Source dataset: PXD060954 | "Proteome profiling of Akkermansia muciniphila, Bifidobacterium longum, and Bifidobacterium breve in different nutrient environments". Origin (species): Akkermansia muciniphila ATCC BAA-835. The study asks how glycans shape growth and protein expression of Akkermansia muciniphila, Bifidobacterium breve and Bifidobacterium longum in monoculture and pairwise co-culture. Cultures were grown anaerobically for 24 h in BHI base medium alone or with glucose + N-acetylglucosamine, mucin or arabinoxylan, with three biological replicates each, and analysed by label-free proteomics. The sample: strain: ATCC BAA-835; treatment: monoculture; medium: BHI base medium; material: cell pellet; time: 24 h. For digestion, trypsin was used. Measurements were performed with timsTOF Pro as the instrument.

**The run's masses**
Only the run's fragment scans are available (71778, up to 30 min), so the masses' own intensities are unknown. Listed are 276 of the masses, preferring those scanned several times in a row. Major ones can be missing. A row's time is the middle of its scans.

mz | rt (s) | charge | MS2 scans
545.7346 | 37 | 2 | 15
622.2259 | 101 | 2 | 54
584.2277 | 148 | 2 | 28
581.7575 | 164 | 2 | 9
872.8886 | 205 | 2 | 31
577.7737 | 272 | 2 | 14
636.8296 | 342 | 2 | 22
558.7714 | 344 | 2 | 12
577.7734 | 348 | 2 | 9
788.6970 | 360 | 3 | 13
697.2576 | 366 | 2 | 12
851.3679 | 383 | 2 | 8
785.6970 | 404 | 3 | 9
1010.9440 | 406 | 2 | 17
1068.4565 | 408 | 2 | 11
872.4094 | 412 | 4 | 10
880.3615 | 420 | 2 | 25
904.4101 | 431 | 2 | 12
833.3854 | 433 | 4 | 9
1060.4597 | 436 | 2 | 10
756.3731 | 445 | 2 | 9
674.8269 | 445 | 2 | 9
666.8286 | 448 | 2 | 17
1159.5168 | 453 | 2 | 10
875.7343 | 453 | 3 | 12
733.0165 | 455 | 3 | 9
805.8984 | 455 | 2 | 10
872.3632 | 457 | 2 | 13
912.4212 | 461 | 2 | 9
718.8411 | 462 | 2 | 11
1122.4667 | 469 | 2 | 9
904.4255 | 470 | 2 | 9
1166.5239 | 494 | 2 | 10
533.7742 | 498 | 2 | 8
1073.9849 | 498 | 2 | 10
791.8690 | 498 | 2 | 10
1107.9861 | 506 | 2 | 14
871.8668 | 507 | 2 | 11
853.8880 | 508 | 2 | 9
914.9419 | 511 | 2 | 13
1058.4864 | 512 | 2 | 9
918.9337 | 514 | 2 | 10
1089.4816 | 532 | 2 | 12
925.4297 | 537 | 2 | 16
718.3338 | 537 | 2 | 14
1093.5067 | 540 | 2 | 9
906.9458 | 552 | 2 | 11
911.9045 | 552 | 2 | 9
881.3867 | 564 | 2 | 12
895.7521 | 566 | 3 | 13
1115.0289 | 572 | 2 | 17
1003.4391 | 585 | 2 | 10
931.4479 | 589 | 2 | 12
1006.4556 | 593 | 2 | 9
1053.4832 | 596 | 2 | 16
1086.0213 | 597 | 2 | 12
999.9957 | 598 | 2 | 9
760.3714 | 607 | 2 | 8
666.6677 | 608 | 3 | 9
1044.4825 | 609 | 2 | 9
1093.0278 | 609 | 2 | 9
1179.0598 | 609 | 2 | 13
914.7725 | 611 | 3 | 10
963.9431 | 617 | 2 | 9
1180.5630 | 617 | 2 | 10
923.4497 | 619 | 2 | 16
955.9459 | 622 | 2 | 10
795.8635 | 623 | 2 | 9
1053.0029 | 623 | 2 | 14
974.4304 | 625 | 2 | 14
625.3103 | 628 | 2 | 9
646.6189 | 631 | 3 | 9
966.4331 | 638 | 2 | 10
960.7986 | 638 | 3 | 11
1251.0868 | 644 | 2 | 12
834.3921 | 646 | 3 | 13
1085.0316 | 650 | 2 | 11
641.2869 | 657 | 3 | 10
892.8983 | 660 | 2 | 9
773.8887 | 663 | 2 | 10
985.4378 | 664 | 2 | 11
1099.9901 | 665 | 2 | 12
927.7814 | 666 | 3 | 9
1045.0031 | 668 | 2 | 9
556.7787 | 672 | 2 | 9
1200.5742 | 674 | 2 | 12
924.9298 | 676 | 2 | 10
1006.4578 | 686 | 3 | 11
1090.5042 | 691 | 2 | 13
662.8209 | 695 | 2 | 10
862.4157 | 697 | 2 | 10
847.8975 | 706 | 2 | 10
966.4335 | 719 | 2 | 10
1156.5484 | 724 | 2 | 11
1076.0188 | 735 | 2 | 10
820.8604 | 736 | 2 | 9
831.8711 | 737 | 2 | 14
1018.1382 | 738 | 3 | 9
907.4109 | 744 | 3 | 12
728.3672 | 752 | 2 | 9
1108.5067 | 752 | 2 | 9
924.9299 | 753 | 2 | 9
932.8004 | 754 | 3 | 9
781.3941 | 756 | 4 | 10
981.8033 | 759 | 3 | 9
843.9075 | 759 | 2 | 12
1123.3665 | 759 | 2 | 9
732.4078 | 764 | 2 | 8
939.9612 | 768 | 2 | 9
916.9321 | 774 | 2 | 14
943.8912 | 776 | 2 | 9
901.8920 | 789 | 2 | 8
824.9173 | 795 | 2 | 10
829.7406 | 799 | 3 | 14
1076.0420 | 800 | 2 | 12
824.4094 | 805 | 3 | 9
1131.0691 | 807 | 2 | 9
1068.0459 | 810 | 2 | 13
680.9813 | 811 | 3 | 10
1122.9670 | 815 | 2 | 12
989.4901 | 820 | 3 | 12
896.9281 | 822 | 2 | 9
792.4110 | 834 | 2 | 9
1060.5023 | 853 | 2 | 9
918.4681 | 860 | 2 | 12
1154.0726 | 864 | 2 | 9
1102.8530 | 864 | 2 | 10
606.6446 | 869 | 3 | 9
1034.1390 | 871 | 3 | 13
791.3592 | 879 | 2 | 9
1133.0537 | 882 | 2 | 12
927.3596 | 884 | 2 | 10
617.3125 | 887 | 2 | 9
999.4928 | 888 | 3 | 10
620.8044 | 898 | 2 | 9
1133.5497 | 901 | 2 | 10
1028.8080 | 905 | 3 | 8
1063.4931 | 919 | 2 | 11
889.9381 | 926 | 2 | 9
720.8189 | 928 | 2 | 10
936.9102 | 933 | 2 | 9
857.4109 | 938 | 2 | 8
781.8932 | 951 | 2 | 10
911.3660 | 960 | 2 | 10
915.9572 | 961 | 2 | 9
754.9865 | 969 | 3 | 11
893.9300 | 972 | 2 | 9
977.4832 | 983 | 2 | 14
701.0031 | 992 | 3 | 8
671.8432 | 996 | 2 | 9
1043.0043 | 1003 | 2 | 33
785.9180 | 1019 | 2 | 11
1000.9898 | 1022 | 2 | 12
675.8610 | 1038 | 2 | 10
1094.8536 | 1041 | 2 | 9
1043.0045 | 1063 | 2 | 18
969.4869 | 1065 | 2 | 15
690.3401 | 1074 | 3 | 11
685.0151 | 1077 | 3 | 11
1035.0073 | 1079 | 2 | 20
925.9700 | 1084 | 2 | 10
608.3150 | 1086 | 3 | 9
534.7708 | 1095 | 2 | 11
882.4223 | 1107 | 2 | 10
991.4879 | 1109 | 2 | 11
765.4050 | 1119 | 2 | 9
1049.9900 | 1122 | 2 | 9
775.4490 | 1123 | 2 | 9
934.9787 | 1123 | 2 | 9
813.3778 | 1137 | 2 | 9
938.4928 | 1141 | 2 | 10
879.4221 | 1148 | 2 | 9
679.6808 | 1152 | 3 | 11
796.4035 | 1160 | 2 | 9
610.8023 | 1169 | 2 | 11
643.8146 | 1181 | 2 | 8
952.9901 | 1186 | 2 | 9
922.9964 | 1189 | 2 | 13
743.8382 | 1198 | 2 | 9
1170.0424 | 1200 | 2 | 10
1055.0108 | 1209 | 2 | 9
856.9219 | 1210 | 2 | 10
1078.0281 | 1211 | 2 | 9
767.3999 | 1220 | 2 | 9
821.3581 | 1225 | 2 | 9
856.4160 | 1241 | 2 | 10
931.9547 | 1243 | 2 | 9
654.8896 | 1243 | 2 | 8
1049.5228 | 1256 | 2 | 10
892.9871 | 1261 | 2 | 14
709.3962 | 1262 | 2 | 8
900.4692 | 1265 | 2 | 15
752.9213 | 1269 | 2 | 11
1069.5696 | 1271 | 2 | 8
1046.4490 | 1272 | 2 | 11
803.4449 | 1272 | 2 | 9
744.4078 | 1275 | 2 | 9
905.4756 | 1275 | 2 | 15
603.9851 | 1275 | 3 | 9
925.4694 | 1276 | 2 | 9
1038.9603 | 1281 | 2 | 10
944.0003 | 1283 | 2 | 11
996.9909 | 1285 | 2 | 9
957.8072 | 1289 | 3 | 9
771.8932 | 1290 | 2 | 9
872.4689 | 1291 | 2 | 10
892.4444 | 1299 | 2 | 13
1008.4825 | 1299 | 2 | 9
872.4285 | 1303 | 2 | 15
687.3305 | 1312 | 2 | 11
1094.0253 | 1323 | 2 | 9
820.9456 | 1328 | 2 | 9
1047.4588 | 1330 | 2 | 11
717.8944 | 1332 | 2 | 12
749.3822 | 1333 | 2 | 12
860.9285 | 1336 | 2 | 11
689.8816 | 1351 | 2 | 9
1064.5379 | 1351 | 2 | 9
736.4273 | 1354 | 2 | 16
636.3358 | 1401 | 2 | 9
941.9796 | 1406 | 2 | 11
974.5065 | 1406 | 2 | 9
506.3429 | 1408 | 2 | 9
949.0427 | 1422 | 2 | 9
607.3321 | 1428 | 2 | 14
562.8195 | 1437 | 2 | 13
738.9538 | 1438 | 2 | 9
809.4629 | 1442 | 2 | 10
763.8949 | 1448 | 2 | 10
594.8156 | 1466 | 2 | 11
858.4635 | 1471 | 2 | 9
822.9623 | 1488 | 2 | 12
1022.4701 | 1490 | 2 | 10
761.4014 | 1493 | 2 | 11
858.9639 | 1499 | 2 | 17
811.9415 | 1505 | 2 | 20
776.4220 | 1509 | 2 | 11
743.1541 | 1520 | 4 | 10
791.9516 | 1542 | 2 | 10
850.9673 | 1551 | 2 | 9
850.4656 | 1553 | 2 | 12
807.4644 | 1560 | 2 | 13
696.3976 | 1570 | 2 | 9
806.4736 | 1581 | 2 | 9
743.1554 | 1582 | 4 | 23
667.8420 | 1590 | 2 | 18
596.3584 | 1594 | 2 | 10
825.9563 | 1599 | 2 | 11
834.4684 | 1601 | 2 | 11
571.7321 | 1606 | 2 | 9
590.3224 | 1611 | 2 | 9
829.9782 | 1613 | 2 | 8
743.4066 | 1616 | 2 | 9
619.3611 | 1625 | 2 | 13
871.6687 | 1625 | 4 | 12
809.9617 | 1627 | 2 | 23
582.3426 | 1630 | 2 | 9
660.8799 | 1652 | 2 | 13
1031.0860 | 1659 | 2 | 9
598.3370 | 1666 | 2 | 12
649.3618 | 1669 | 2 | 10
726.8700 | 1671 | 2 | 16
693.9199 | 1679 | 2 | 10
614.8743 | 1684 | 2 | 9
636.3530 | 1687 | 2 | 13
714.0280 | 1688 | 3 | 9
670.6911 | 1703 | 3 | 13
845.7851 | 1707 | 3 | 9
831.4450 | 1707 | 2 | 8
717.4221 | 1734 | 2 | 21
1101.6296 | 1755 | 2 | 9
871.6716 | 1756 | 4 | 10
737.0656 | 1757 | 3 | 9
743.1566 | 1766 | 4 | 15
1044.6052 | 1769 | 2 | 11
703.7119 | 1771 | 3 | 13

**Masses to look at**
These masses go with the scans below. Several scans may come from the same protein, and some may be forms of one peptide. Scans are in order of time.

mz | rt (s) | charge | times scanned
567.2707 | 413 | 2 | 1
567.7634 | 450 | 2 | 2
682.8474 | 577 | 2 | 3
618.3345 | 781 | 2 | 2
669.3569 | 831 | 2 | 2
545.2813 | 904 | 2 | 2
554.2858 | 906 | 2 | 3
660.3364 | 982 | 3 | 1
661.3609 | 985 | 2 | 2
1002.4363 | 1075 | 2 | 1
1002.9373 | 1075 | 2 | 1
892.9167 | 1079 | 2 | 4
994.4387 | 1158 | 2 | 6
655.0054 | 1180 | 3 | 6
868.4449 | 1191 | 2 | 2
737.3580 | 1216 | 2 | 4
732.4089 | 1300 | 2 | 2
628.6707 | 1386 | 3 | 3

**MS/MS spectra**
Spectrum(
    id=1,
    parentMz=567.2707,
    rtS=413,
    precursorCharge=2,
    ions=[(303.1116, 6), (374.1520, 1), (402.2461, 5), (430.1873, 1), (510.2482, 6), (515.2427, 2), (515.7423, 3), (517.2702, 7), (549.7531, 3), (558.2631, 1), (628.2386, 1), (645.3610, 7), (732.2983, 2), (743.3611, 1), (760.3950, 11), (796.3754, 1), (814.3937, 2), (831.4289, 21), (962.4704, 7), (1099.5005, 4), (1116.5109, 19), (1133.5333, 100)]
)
Ranked matches:
  NGMADKDINR, 99%
Source protein: General substrate transporter (Amuc_0419, B2UNE5)
Fragment assignments: 402.2461 -> y3 | 517.2702 -> y4 | 645.3610 -> y5 | 760.3950 -> y6 | 831.4289 -> y7 | 962.4704 -> y8 | 510.2482 -> y9(2+) | 303.1116 -> b3 | 374.1520 -> b4 | 732.2983 -> b7 | 743.3611 -> y6-NH3 | 814.3937 -> y7-NH3 | 558.2631 -> precursor-H2O(2+) | 1133.5333 -> precursor

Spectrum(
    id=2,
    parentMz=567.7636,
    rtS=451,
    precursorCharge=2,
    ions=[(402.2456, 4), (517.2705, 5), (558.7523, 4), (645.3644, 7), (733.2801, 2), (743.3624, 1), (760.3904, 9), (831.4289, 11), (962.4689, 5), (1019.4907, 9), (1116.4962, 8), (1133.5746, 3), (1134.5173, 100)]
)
Against scan 1, this peptide measures about 0.99 Da heavier. The peaks in common include that scan's y3, y4, y5, y6, y7 and y8. Moved by the same mass: scan 1's b7 to 733.2801.
Ranked matches:
  N(+0.98)GMADKDINR, 99%
Source protein: General substrate transporter (Amuc_0419, B2UNE5)
Fragment assignments: 402.2456 -> y3 | 517.2705 -> y4 | 645.3644 -> y5 | 760.3904 -> y6 | 831.4289 -> y7 | 962.4689 -> y8 | 1019.4907 -> y9 | 733.2801 -> b7 | 743.3624 -> y6-NH3 | 558.7523 -> precursor-H2O(2+) | 1134.5173 -> precursor

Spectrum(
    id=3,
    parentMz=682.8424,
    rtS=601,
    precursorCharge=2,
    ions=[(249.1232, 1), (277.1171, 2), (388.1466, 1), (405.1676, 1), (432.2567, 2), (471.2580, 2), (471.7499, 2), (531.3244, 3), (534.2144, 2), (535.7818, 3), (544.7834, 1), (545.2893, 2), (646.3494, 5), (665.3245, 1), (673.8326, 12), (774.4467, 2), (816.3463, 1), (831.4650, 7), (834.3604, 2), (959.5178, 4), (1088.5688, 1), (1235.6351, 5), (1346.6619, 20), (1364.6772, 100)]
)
Ranked matches:
  EFEQGKDVGSIR, 99%
Source protein: General substrate transporter (Amuc_0419, B2UNE5)
Fragment assignments: 432.2567 -> y4 | 531.3244 -> y5 | 646.3494 -> y6 | 774.4467 -> y7 | 831.4650 -> y8 | 959.5178 -> y9 | 1088.5688 -> y10 | 544.7834 -> y10(2+) | 1235.6351 -> y11 | 277.1171 -> b2 | 534.2144 -> b4 | 834.3604 -> b7 | 471.2580 -> y9-H2O(2+) | 471.7499 -> y9-NH3(2+) | 535.7818 -> y10-H2O(2+) | 388.1466 -> b3-H2O | 816.3463 -> b7-H2O | 249.1232 -> a2 | 673.8326 -> precursor-H2O(2+) | 1364.6772 -> precursor

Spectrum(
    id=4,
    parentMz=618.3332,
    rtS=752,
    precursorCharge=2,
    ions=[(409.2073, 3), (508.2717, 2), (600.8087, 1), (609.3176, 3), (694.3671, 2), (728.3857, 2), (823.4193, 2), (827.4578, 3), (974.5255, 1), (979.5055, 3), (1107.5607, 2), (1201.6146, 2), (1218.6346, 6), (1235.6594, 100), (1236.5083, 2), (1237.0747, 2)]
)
Ranked matches:
  KQGVESVVFDK, 90%
Source protein: Iron-containing alcohol dehydrogenase (Amuc_1911, B2UNK9)
Fragment assignments: 409.2073 -> y3 | 508.2717 -> y4 | 694.3671 -> y6 | 823.4193 -> y7 | 979.5055 -> y9 | 1107.5607 -> y10 | 728.3857 -> b7 | 827.4578 -> b8 | 974.5255 -> b9 | 609.3176 -> precursor-H2O(2+) | 1235.6594 -> precursor

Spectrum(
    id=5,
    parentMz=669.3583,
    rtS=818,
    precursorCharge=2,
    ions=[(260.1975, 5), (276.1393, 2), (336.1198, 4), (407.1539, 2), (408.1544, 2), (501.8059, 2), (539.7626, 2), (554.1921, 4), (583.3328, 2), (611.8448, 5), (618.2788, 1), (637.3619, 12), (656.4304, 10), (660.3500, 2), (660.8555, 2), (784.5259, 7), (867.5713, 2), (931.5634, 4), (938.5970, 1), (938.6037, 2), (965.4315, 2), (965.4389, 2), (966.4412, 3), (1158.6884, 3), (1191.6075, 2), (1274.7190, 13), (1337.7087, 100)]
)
Ranked matches:
  DGYAM(+15.99)KPVSILK, 99%
Source protein: General substrate transporter (Amuc_0419, B2UNE5)
Fragment assignments: 260.1975 -> y2 | 656.4304 -> y6 | 784.5259 -> y7 | 931.5634 -> y8 | 501.8059 -> y9(2+) | 583.3328 -> y10(2+) | 611.8448 -> y11(2+) | 336.1198 -> b3 | 407.1539 -> b4 | 554.1921 -> b5 | 965.4389 -> b9 | 539.7626 -> b10(2+) | 1191.6075 -> b11 | 867.5713 -> y8-CH4SO | 938.6037 -> y9-CH4SO | 1158.6884 -> y11-CH4SO | 637.3619 -> precursor-CH4SO(2+) | 660.3500 -> precursor-H2O(2+) | 660.8555 -> precursor-NH3(2+) | 1337.7087 -> precursor

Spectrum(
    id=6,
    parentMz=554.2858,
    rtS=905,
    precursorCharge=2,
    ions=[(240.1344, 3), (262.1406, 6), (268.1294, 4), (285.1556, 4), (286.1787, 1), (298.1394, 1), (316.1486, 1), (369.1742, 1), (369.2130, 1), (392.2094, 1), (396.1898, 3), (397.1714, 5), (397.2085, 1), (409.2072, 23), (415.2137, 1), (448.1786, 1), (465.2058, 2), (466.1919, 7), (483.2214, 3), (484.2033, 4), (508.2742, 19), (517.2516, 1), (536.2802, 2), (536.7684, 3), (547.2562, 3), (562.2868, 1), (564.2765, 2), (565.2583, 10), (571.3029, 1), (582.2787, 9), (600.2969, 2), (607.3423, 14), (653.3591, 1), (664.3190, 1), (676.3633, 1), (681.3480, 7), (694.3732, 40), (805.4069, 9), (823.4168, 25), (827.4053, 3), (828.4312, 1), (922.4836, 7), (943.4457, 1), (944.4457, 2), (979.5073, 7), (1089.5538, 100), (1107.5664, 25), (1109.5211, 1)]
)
Compared with scan 4, this peptide measures about 128.09 Da lighter. Shared peaks include scan 4's y3, y4, y6, y7 and y9. Shifted by that mass: scan 4's b7 to 600.2969 (b6 here).
Ranked matches:
  QGVESVVFDK, 99%
Source protein: Iron-containing alcohol dehydrogenase (Amuc_1911, B2UNK9)
Fragment assignments: 262.1406 -> y2 | 409.2072 -> y3 | 508.2742 -> y4 | 607.3423 -> y5 | 694.3732 -> y6 | 823.4168 -> y7 | 922.4836 -> y8 | 979.5073 -> y9 | 285.1556 -> b3 | 600.2969 -> b6 | 676.3633 -> y6-H2O | 805.4069 -> y7-H2O | 268.1294 -> b3-NH3 | 396.1898 -> b4-H2O | 397.1714 -> b4-NH3 | 483.2214 -> b5-H2O | 484.2033 -> b5-NH3 | 681.3480 -> b7-H2O | 943.4457 -> b9-H2O | 1107.5664 -> precursor | 298.1394 -> int VES-H2O | 316.1486 -> int VES

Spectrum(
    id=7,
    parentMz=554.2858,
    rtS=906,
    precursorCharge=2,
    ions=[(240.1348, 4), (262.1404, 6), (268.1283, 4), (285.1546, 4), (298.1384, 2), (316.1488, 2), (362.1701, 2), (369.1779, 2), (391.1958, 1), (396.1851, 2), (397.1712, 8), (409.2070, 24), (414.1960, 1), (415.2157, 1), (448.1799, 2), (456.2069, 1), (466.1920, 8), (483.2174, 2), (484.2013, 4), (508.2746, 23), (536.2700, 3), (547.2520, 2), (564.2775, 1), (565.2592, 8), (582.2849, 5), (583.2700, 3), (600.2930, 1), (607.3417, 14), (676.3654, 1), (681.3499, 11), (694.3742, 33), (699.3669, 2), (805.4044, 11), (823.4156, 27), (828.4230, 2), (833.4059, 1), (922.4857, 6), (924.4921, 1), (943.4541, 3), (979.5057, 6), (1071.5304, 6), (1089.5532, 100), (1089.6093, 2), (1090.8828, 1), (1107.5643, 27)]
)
Same precursor as scan 6 and at about the same time. Shared peaks include scan 6's y2, y3, y4, y5, y6, y7, y8 and y9.
Ranked matches:
  QGVESVVFDK, 99%
Source protein: Iron-containing alcohol dehydrogenase (Amuc_1911, B2UNK9)
Fragment assignments: 262.1404 -> y2 | 409.2070 -> y3 | 508.2746 -> y4 | 607.3417 -> y5 | 694.3742 -> y6 | 823.4156 -> y7 | 922.4857 -> y8 | 979.5057 -> y9 | 285.1546 -> b3 | 414.1960 -> b4 | 600.2930 -> b6 | 699.3669 -> b7 | 391.1958 -> y3-H2O | 676.3654 -> y6-H2O | 805.4044 -> y7-H2O | 268.1283 -> b3-NH3 | 396.1851 -> b4-H2O | 397.1712 -> b4-NH3 | 483.2174 -> b5-H2O | 484.2013 -> b5-NH3 | 582.2849 -> b6-H2O | 583.2700 -> b6-NH3 | 681.3499 -> b7-H2O | 828.4230 -> b8-H2O | 943.4541 -> b9-H2O | 1107.5643 -> precursor | 298.1384 -> int VES-H2O | 316.1488 -> int VES | 362.1701 -> int VFD | 415.2157 -> int VESV

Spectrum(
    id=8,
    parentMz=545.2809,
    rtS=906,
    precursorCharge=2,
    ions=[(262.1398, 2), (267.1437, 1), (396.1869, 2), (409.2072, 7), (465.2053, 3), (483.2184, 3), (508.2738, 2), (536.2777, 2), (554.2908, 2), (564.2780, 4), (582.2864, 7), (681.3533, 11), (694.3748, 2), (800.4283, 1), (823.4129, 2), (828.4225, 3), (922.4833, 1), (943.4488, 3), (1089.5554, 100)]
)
Ranked matches: unknown

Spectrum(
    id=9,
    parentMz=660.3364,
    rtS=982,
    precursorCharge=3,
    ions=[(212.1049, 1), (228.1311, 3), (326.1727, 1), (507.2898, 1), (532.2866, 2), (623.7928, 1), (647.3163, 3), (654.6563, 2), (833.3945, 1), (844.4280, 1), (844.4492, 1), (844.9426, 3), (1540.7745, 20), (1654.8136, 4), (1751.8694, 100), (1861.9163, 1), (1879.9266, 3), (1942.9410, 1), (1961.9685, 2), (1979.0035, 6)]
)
Ranked matches:
  VQPNPVVEHVM(+15.99)EASSLAR, 60%
  something unlisted, 40%
Source protein: Iron-containing alcohol dehydrogenase (Amuc_1911, B2UNK9), if the peptide is right
Fragment assignments: 1540.7745 -> y14 | 1654.8136 -> y15 | 1751.8694 -> y16 | 1879.9266 -> y17 | 228.1311 -> b2 | 1861.9163 -> y17-H2O | 654.6563 -> precursor-NH3(3+) | 1979.0035 -> precursor | 507.2898 -> int PNPVV

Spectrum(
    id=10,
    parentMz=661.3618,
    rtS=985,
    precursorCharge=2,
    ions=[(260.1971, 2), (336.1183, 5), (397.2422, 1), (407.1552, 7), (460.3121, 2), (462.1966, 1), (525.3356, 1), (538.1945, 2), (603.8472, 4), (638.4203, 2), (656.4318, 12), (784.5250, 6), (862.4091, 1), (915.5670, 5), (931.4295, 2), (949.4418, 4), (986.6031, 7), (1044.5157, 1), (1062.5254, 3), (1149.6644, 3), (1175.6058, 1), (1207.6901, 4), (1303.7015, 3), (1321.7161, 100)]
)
Compared with scan 5, the neutral mass is about 15.99 Da lighter. Shared peaks include scan 5's b3, b4, y2, y6 and y7. Moved by the same mass, divided by the ion's charge: scan 5's b5 to 538.1945, b9 to 949.4418, b11 to 1175.6058, y8 to 915.5670, y11(2+) to 603.8472.
Ranked matches:
  DGYAMKPVSILK, 99%
Source protein: General substrate transporter (Amuc_0419, B2UNE5)
Fragment assignments: 260.1971 -> y2 | 460.3121 -> y4 | 656.4318 -> y6 | 784.5250 -> y7 | 915.5670 -> y8 | 986.6031 -> y9 | 1149.6644 -> y10 | 603.8472 -> y11(2+) | 336.1183 -> b3 | 407.1552 -> b4 | 538.1945 -> b5 | 862.4091 -> b8 | 949.4418 -> b9 | 1062.5254 -> b10 | 1175.6058 -> b11 | 638.4203 -> y6-H2O | 931.4295 -> b9-H2O | 1044.5157 -> b10-H2O | 1321.7161 -> precursor | 397.2422 -> int PVSI

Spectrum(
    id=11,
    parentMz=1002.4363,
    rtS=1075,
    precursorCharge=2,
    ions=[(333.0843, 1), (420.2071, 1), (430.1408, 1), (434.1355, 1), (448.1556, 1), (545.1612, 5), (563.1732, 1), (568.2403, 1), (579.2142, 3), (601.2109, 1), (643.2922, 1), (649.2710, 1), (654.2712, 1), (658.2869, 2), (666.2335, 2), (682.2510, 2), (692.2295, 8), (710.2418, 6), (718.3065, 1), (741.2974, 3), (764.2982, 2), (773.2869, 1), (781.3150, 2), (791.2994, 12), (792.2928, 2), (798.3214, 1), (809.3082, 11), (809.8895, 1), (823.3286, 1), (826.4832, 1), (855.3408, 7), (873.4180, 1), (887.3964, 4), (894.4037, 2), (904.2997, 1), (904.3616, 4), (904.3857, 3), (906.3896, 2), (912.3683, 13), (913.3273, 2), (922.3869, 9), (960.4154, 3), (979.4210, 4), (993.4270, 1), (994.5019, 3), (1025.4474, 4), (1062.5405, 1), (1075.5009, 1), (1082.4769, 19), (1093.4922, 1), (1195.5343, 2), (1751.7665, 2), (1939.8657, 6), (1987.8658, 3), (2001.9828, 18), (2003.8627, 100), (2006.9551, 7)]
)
Ranked matches:
  ETGC(+57.02)DFVIGLGGGSSM(+15.99)DSAK, 99%
Source protein: Iron-containing alcohol dehydrogenase (Amuc_1911, B2UNK9)
Fragment assignments: 420.2071 -> y4 | 654.2712 -> y6 | 741.2974 -> y7 | 798.3214 -> y8 | 855.3408 -> y9 | 912.3683 -> y10 | 1025.4474 -> y11 | 1082.4769 -> y12 | 1195.5343 -> y13 | 887.3964 -> y18(2+) | 448.1556 -> b4 | 563.1732 -> b5 | 710.2418 -> b6 | 809.3082 -> b7 | 922.3869 -> b8 | 979.4210 -> b9 | 781.3150 -> y8-NH3 | 430.1408 -> b4-H2O | 545.1612 -> b5-H2O | 692.2295 -> b6-H2O | 791.2994 -> b7-H2O | 904.3857 -> b8-H2O | 682.2510 -> a6 | 993.4270 -> precursor-H2O(2+) | 2003.8627 -> precursor | 333.0843 -> int GC(+57.02)D

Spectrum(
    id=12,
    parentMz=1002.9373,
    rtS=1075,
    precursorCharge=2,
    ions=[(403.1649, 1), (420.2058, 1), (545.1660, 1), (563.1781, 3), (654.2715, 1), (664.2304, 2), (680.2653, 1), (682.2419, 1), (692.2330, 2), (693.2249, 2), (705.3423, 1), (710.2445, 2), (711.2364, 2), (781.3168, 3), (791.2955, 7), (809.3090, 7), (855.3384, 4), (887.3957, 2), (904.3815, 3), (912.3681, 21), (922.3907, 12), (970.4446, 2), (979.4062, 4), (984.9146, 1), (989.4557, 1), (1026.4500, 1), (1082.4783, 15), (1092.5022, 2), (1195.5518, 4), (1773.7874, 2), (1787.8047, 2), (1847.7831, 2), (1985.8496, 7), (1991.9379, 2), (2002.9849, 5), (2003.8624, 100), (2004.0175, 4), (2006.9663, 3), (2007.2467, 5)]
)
Ranked matches:
  ETGC(+57.02)DFVIGLGGGSSM(+15.99)DSAK via the M+1 peak, 99%
Source protein: Iron-containing alcohol dehydrogenase (Amuc_1911, B2UNK9)
Fragment assignments: 420.2058 -> y4 | 654.2715 -> y6 | 855.3384 -> y9 | 912.3681 -> y10 | 1082.4783 -> y12 | 1195.5518 -> y13 | 1773.7874 -> y18 | 887.3957 -> y18(2+) | 563.1781 -> b5 | 710.2445 -> b6 | 809.3090 -> b7 | 922.3907 -> b8 | 979.4062 -> b9 | 1092.5022 -> b10 | 781.3168 -> y8-NH3 | 545.1660 -> b5-H2O | 692.2330 -> b6-H2O | 791.2955 -> b7-H2O | 904.3815 -> b8-H2O | 682.2419 -> a6 | 2003.8624 -> precursor

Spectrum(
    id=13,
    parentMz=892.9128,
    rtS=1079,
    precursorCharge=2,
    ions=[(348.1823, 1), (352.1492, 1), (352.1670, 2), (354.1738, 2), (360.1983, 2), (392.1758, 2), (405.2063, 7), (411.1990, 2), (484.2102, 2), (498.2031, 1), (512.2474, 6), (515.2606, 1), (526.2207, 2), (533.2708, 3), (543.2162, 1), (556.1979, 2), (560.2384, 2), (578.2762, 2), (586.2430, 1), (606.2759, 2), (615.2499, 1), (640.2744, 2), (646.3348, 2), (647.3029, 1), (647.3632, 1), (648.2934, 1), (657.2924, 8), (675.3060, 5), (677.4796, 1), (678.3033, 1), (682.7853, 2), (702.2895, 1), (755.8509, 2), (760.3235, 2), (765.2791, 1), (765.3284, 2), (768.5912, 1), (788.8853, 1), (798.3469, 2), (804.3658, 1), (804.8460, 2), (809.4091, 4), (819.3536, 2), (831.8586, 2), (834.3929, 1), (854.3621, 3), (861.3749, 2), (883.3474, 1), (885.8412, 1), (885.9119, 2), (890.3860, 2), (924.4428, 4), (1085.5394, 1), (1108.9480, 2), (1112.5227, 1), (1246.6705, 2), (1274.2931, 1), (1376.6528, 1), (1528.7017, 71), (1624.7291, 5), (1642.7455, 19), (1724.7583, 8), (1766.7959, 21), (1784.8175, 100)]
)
Ranked matches:
  AANPGTYWDYIQGGSGK, 99%
Source protein: Iron-containing alcohol dehydrogenase (Amuc_1911, B2UNK9)
Fragment assignments: 348.1823 -> y4 | 405.2063 -> y5 | 533.2708 -> y6 | 809.4091 -> y8 | 924.4428 -> y9 | 1528.7017 -> y14 | 1642.7455 -> y15 | 354.1738 -> b4 | 411.1990 -> b5 | 512.2474 -> b6 | 675.3060 -> b7 | 861.3749 -> b8 | 515.2606 -> y6-H2O | 755.8509 -> y14-H2O(2+) | 1624.7291 -> y15-H2O | 657.2924 -> b7-H2O | 1784.8175 -> precursor

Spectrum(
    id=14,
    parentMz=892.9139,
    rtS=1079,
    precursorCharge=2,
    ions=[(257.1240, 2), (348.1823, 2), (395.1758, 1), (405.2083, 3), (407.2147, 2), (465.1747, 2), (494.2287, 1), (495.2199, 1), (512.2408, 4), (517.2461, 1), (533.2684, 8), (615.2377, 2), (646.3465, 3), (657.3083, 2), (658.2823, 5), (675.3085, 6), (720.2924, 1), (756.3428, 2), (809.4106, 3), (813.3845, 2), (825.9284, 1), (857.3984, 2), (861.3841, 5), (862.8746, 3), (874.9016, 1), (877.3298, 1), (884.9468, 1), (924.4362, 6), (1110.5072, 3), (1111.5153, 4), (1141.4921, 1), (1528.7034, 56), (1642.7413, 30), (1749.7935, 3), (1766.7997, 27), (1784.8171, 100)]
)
Same precursor as scan 13 and at about the same time. Shared peaks include that scan's b8, y4, y5, y6, y8, y9, y14 and y15.
Ranked matches:
  AANPGTYWDYIQGGSGK, 99%
Source protein: Iron-containing alcohol dehydrogenase (Amuc_1911, B2UNK9)
Fragment assignments: 348.1823 -> y4 | 405.2083 -> y5 | 533.2684 -> y6 | 646.3465 -> y7 | 809.4106 -> y8 | 924.4362 -> y9 | 1110.5072 -> y10 | 1528.7034 -> y14 | 1642.7413 -> y15 | 857.3984 -> y16(2+) | 257.1240 -> b3 | 512.2408 -> b6 | 675.3085 -> b7 | 861.3841 -> b8 | 756.3428 -> y14-NH3(2+) | 494.2287 -> b6-H2O | 495.2199 -> b6-NH3 | 657.3083 -> b7-H2O | 658.2823 -> b7-NH3 | 1784.8171 -> precursor | 465.1747 -> int YWD | 720.2924 -> int PGTYWD | 1111.5153 -> y10+i

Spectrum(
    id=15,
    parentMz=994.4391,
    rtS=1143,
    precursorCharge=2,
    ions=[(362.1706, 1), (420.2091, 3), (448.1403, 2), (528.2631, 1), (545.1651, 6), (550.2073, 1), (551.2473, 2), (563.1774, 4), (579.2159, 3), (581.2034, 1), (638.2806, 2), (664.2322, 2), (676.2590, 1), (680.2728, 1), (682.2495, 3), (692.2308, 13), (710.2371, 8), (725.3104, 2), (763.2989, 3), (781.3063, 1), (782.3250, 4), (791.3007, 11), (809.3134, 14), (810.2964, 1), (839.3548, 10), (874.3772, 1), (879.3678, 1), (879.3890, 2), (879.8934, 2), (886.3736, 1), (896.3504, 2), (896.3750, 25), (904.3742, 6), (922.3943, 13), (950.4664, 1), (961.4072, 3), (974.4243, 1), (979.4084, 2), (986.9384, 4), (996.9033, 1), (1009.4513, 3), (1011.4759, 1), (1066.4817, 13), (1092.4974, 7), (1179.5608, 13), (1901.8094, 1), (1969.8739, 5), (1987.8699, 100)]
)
Compared with scan 11, the neutral mass is about 15.99 Da lighter. Shared peaks include scan 11's b5, b6, b7, b8, b9 and y4. Shifted by that mass: that scan's y6 to 638.2806, y7 to 725.3104, y8 to 782.3250, y9 to 839.3548, y10 to 896.3750.
Ranked matches:
  ETGC(+57.02)DFVIGLGGGSSMDSAK, 99%
Source protein: Iron-containing alcohol dehydrogenase (Amuc_1911, B2UNK9)
Fragment assignments: 420.2091 -> y4 | 551.2473 -> y5 | 638.2806 -> y6 | 725.3104 -> y7 | 782.3250 -> y8 | 839.3548 -> y9 | 896.3750 -> y10 | 1009.4513 -> y11 | 1066.4817 -> y12 | 1179.5608 -> y13 | 879.3890 -> y18(2+) | 563.1774 -> b5 | 710.2371 -> b6 | 809.3134 -> b7 | 922.3943 -> b8 | 979.4084 -> b9 | 1092.4974 -> b10 | 545.1651 -> b5-H2O | 692.2308 -> b6-H2O | 791.3007 -> b7-H2O | 904.3742 -> b8-H2O | 961.4072 -> b9-H2O | 682.2495 -> a6 | 1987.8699 -> precursor | 362.1706 -> int DFV | 879.8934 -> y18(2+)+i

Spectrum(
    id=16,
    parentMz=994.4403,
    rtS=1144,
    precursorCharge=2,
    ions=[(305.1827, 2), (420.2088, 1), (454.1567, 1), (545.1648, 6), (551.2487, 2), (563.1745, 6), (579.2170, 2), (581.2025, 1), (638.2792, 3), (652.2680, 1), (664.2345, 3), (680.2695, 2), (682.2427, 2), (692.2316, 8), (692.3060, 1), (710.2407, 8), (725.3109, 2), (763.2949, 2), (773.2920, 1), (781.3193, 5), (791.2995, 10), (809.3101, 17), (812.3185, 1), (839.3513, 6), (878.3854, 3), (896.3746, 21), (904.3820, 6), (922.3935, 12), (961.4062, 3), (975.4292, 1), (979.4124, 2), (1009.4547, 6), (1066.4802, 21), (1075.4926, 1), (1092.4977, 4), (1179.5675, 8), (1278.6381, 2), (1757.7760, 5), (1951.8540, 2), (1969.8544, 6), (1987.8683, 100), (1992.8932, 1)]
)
Same precursor as scan 15 and at about the same time. Shared peaks include that scan's y5, y6, y7, y9, y10, y11, y12 and y13.
Ranked matches:
  ETGC(+57.02)DFVIGLGGGSSMDSAK, 99%
Source protein: Iron-containing alcohol dehydrogenase (Amuc_1911, B2UNK9)
Fragment assignments: 305.1827 -> y3 | 420.2088 -> y4 | 551.2487 -> y5 | 638.2792 -> y6 | 725.3109 -> y7 | 839.3513 -> y9 | 896.3746 -> y10 | 1009.4547 -> y11 | 1066.4802 -> y12 | 1179.5675 -> y13 | 1278.6381 -> y14 | 1757.7760 -> y18 | 563.1745 -> b5 | 710.2407 -> b6 | 809.3101 -> b7 | 922.3935 -> b8 | 979.4124 -> b9 | 1092.4977 -> b10 | 545.1648 -> b5-H2O | 692.2316 -> b6-H2O | 791.2995 -> b7-H2O | 904.3820 -> b8-H2O | 961.4062 -> b9-H2O | 682.2427 -> a6 | 781.3193 -> a7 | 1987.8683 -> precursor

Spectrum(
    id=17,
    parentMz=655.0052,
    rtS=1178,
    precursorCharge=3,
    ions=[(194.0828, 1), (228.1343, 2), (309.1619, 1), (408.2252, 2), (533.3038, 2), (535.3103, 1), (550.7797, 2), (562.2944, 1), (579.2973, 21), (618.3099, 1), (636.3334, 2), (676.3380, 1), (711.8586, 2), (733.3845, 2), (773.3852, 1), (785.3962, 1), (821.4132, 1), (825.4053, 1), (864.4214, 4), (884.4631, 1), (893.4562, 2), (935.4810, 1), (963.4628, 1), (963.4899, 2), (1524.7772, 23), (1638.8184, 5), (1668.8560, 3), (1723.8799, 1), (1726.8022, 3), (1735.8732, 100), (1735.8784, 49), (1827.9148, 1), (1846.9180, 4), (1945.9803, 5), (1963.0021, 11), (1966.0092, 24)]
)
Ranked matches:
  VQPNPVVEHVMEASSLAR, 90%
Source protein: Iron-containing alcohol dehydrogenase (Amuc_1911, B2UNK9)
Fragment assignments: 533.3038 -> y5 | 733.3845 -> y7 | 864.4214 -> y8 | 963.4899 -> y9 | 550.7797 -> y10(2+) | 1524.7772 -> y14 | 1638.8184 -> y15 | 1735.8784 -> y16 | 579.2973 -> y16(3+) | 228.1343 -> b2 | 1846.9180 -> y17-NH3 | 1963.0021 -> precursor | 408.2252 -> int PNPV | 562.2944 -> int PVVEH | 636.3334 -> int PNPVVE

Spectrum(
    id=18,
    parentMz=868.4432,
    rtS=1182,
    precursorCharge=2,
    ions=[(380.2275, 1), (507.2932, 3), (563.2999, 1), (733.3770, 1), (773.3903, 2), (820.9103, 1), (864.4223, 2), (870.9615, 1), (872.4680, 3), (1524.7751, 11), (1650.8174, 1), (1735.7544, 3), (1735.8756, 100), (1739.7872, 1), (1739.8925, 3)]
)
Against scan 17, the neutral mass is about 227.12 Da lighter. The peaks in common include scan 17's y7, y8 and y14.
Ranked matches:
  PNPVVEHVMEASSLAR, 90%
Source protein: Iron-containing alcohol dehydrogenase (Amuc_1911, B2UNK9)
Fragment assignments: 733.3770 -> y7 | 864.4223 -> y8 | 1524.7751 -> y14 | 507.2932 -> b5 | 773.3903 -> b7 | 872.4680 -> b8 | 1735.8756 -> precursor

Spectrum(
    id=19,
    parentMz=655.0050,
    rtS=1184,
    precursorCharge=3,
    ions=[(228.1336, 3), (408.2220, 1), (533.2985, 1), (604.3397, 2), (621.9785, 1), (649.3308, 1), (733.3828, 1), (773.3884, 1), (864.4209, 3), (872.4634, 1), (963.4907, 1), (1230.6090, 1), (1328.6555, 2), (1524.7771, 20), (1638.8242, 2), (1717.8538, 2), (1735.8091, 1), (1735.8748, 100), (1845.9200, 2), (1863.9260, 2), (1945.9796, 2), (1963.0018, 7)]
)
The same precursor as scan 17 and at about the same time. Recurring here: scan 17's b2, y5, y7, y8, y9, y14, y15 and y16.
Ranked matches:
  VQPNPVVEHVMEASSLAR, 99%
Source protein: Iron-containing alcohol dehydrogenase (Amuc_1911, B2UNK9)
Fragment assignments: 533.2985 -> y5 | 604.3397 -> y6 | 733.3828 -> y7 | 864.4209 -> y8 | 963.4907 -> y9 | 1328.6555 -> y12 | 1524.7771 -> y14 | 1638.8242 -> y15 | 1735.8748 -> y16 | 1863.9260 -> y17 | 621.9785 -> y17(3+) | 228.1336 -> b2 | 1717.8538 -> b16 | 1845.9200 -> y17-H2O | 649.3308 -> precursor-NH3(3+) | 1963.0018 -> precursor | 408.2220 -> int PNPV

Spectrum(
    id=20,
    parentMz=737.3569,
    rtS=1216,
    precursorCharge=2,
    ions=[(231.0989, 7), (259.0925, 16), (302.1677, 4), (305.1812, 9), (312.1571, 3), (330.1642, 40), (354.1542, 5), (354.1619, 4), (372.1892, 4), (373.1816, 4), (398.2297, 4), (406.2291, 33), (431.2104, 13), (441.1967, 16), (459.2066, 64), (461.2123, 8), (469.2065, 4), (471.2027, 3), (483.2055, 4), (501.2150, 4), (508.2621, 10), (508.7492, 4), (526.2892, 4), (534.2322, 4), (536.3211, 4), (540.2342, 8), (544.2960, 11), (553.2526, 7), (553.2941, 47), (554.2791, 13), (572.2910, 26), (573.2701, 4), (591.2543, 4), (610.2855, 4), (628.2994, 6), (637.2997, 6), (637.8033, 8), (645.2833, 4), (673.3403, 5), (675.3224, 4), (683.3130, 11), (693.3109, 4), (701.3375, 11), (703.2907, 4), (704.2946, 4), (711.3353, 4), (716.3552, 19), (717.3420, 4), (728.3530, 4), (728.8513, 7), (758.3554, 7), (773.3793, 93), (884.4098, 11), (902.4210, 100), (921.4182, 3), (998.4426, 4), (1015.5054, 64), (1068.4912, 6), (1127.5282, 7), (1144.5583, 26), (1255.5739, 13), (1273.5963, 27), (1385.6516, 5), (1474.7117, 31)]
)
Ranked matches:
  SLEEIEGYFTTGK, 99%
Source protein: General substrate transporter (Amuc_0419, B2UNE5)
Fragment assignments: 305.1812 -> y3 | 406.2291 -> y4 | 553.2941 -> y5 | 716.3552 -> y6 | 773.3793 -> y7 | 902.4210 -> y8 | 1015.5054 -> y9 | 508.2621 -> y9(2+) | 1144.5583 -> y10 | 1273.5963 -> y11 | 637.2997 -> y11(2+) | 330.1642 -> b3 | 459.2066 -> b4 | 572.2910 -> b5 | 701.3375 -> b6 | 758.3554 -> b7 | 921.4182 -> b8 | 1068.4912 -> b9 | 884.4098 -> y8-H2O | 1127.5282 -> y10-NH3 | 1255.5739 -> y11-H2O | 628.2994 -> y11-H2O(2+) | 312.1571 -> b3-H2O | 441.1967 -> b4-H2O | 554.2791 -> b5-H2O | 683.3130 -> b6-H2O | 302.1677 -> a3 | 431.2104 -> a4 | 544.2960 -> a5 | 673.3403 -> a6 | 728.3530 -> precursor-H2O(2+) | 728.8513 -> precursor-NH3(2+) | 231.0989 -> int EE-CO | 259.0925 -> int EE | 469.2065 -> int GYFT | 501.2150 -> int EEIE | 637.8033 -> y11(2+)+i

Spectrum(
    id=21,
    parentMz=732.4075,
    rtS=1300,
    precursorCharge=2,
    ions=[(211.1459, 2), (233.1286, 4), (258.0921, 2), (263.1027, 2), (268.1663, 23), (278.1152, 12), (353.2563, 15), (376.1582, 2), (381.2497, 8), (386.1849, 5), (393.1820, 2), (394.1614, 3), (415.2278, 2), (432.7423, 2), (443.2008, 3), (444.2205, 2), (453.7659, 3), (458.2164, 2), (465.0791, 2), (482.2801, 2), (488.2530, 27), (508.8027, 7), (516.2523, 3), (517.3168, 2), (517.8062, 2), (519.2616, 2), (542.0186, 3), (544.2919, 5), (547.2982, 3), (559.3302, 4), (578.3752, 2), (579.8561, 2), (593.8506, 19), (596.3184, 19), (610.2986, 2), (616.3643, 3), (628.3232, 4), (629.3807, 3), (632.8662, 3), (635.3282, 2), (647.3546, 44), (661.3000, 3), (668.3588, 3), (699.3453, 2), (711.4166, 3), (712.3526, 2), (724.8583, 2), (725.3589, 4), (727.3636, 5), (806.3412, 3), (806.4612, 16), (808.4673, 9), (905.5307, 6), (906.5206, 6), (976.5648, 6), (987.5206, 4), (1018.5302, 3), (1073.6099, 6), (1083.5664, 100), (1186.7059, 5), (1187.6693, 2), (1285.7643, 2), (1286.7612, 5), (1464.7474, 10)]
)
Ranked matches:
  GLPIPC(+57.02)KPLPIVC(+57.02), 99%
Source protein: Iron-containing alcohol dehydrogenase (Amuc_1911, B2UNK9)
Fragment assignments: 278.1152 -> y2 | 488.2530 -> y4 | 1083.5664 -> y9 | 647.3546 -> y11(2+) | 268.1663 -> b3 | 381.2497 -> b4 | 976.5648 -> b9 | 1073.6099 -> b10 | 1186.7059 -> b11 | 593.8506 -> b11(2+) | 1285.7643 -> b12 | 353.2563 -> a4 | 258.0921 -> int PC(+57.02) | 386.1849 -> int PC(+57.02)K | 596.3184 -> int PIPC(+57.02)K

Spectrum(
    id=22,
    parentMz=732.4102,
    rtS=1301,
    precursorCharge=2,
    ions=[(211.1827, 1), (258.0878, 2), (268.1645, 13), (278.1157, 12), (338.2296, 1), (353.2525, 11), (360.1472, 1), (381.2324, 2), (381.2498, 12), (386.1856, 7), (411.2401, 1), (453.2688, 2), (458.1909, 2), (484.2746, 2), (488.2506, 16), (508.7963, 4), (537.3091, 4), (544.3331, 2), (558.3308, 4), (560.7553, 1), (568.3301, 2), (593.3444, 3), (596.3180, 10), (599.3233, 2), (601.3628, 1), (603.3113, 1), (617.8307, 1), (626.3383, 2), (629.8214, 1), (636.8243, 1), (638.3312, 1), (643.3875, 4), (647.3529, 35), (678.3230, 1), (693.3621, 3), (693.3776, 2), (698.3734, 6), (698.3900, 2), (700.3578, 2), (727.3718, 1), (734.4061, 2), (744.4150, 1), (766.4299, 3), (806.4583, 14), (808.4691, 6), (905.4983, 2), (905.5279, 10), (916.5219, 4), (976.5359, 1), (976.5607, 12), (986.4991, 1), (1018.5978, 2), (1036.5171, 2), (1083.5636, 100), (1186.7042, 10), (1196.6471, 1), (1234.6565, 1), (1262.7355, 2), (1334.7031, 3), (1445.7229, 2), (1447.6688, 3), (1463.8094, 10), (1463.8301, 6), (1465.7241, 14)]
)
The same precursor as scan 21 and at about the same time. Shared peaks include scan 21's b3, b4, b9, b11, y2, y4, y9 and y11(2+).
Ranked matches:
  GLPIPC(+57.02)KPLPIVC(+57.02), 99%
Source protein: Iron-containing alcohol dehydrogenase (Amuc_1911, B2UNK9)
Fragment assignments: 278.1157 -> y2 | 488.2506 -> y4 | 698.3900 -> y6 | 986.4991 -> y8 | 1083.5636 -> y9 | 1196.6471 -> y10 | 647.3529 -> y11(2+) | 268.1645 -> b3 | 381.2498 -> b4 | 638.3312 -> b6 | 766.4299 -> b7 | 976.5607 -> b9 | 537.3091 -> b10(2+) | 1186.7042 -> b11 | 643.3875 -> b12(2+) | 353.2525 -> a4 | 1463.8094 -> precursor | 258.0878 -> int PC(+57.02) | 386.1856 -> int PC(+57.02)K | 596.3180 -> int PIPC(+57.02)K

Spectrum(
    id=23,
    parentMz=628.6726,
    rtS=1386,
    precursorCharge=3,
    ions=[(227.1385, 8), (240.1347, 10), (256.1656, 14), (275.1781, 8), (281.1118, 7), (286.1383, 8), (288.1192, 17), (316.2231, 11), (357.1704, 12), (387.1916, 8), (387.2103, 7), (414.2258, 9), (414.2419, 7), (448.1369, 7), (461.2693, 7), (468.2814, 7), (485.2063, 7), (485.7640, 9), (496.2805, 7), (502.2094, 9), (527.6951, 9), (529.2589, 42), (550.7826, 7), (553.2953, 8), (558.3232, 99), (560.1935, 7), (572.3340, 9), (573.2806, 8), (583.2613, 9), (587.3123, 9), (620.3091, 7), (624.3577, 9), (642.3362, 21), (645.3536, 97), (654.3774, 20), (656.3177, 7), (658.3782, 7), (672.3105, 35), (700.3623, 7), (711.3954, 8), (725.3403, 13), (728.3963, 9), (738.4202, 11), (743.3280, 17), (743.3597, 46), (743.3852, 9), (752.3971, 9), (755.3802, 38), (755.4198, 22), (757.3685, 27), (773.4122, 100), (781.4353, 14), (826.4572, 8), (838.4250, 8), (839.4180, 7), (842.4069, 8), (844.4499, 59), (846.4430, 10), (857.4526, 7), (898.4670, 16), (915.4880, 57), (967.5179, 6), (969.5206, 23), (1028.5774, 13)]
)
Ranked matches:
  DVTADVAALLAAQSPSVQK, 99%
Source protein: General substrate transporter (Amuc_0419, B2UNE5)
Fragment assignments: 461.2693 -> y4 | 558.3232 -> y5 | 645.3536 -> y6 | 773.4122 -> y7 | 387.2103 -> y7(2+) | 844.4499 -> y8 | 915.4880 -> y9 | 1028.5774 -> y10 | 387.1916 -> b4 | 502.2094 -> b5 | 672.3105 -> b7 | 743.3597 -> b8 | 969.5206 -> b10 | 898.4670 -> y9-NH3 | 725.3403 -> b8-H2O | 838.4250 -> b9-H2O | 256.1656 -> int AAL | 286.1383 -> int ADV | 288.1192 -> int TAD

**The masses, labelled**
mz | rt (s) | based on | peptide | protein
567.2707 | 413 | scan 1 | NGMADKDINR | General substrate transporter (B2UNE5)
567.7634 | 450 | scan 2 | N(+0.98)GMADKDINR | General substrate transporter (B2UNE5)
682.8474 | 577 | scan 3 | EFEQGKDVGSIR | General substrate transporter (B2UNE5)
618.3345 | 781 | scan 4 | KQGVESVVFDK | Iron-containing alcohol dehydrogenase (B2UNK9)
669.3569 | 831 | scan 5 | DGYAM(+15.99)KPVSILK | General substrate transporter (B2UNE5)
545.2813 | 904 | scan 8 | no label | -
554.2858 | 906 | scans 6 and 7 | QGVESVVFDK | Iron-containing alcohol dehydrogenase (B2UNK9)
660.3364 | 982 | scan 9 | VQPNPVVEHVM(+15.99)EASSLAR (uncertain) | Iron-containing alcohol dehydrogenase (B2UNK9), if the peptide is right
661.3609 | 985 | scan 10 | DGYAMKPVSILK | General substrate transporter (B2UNE5)
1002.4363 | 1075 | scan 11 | ETGC(+57.02)DFVIGLGGGSSM(+15.99)DSAK | Iron-containing alcohol dehydrogenase (B2UNK9)
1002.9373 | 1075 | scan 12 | ETGC(+57.02)DFVIGLGGGSSM(+15.99)DSAK via the M+1 peak | Iron-containing alcohol dehydrogenase (B2UNK9)
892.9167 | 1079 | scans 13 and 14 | AANPGTYWDYIQGGSGK | Iron-containing alcohol dehydrogenase (B2UNK9)
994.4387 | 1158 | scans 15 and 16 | ETGC(+57.02)DFVIGLGGGSSMDSAK | Iron-containing alcohol dehydrogenase (B2UNK9)
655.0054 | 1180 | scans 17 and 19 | VQPNPVVEHVMEASSLAR | Iron-containing alcohol dehydrogenase (B2UNK9)
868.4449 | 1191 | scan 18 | PNPVVEHVMEASSLAR | Iron-containing alcohol dehydrogenase (B2UNK9)
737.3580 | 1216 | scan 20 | SLEEIEGYFTTGK | General substrate transporter (B2UNE5)
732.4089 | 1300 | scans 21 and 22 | GLPIPC(+57.02)KPLPIVC(+57.02) | Iron-containing alcohol dehydrogenase (B2UNK9)
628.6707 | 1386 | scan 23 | DVTADVAALLAAQSPSVQK | General substrate transporter (B2UNE5)

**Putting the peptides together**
- Scans 1, 2, 3, 5, 10, 20 and 23: 5 peptides of General substrate transporter (Amuc_0419, B2UNE5). These scans cover residues 378-408, 428-437, 507-518 and 625-637 of its 653 residues.
- Scans 4, 6, 7, 11, 12, 13, 14, 15, 16, 17, 18, 19, 21 and 22: 7 peptides of Iron-containing alcohol dehydrogenase (Amuc_1911, B2UNK9). These scans cover residues 57-105 and 111-140 of its 386 residues. Scan 9 may belong here too.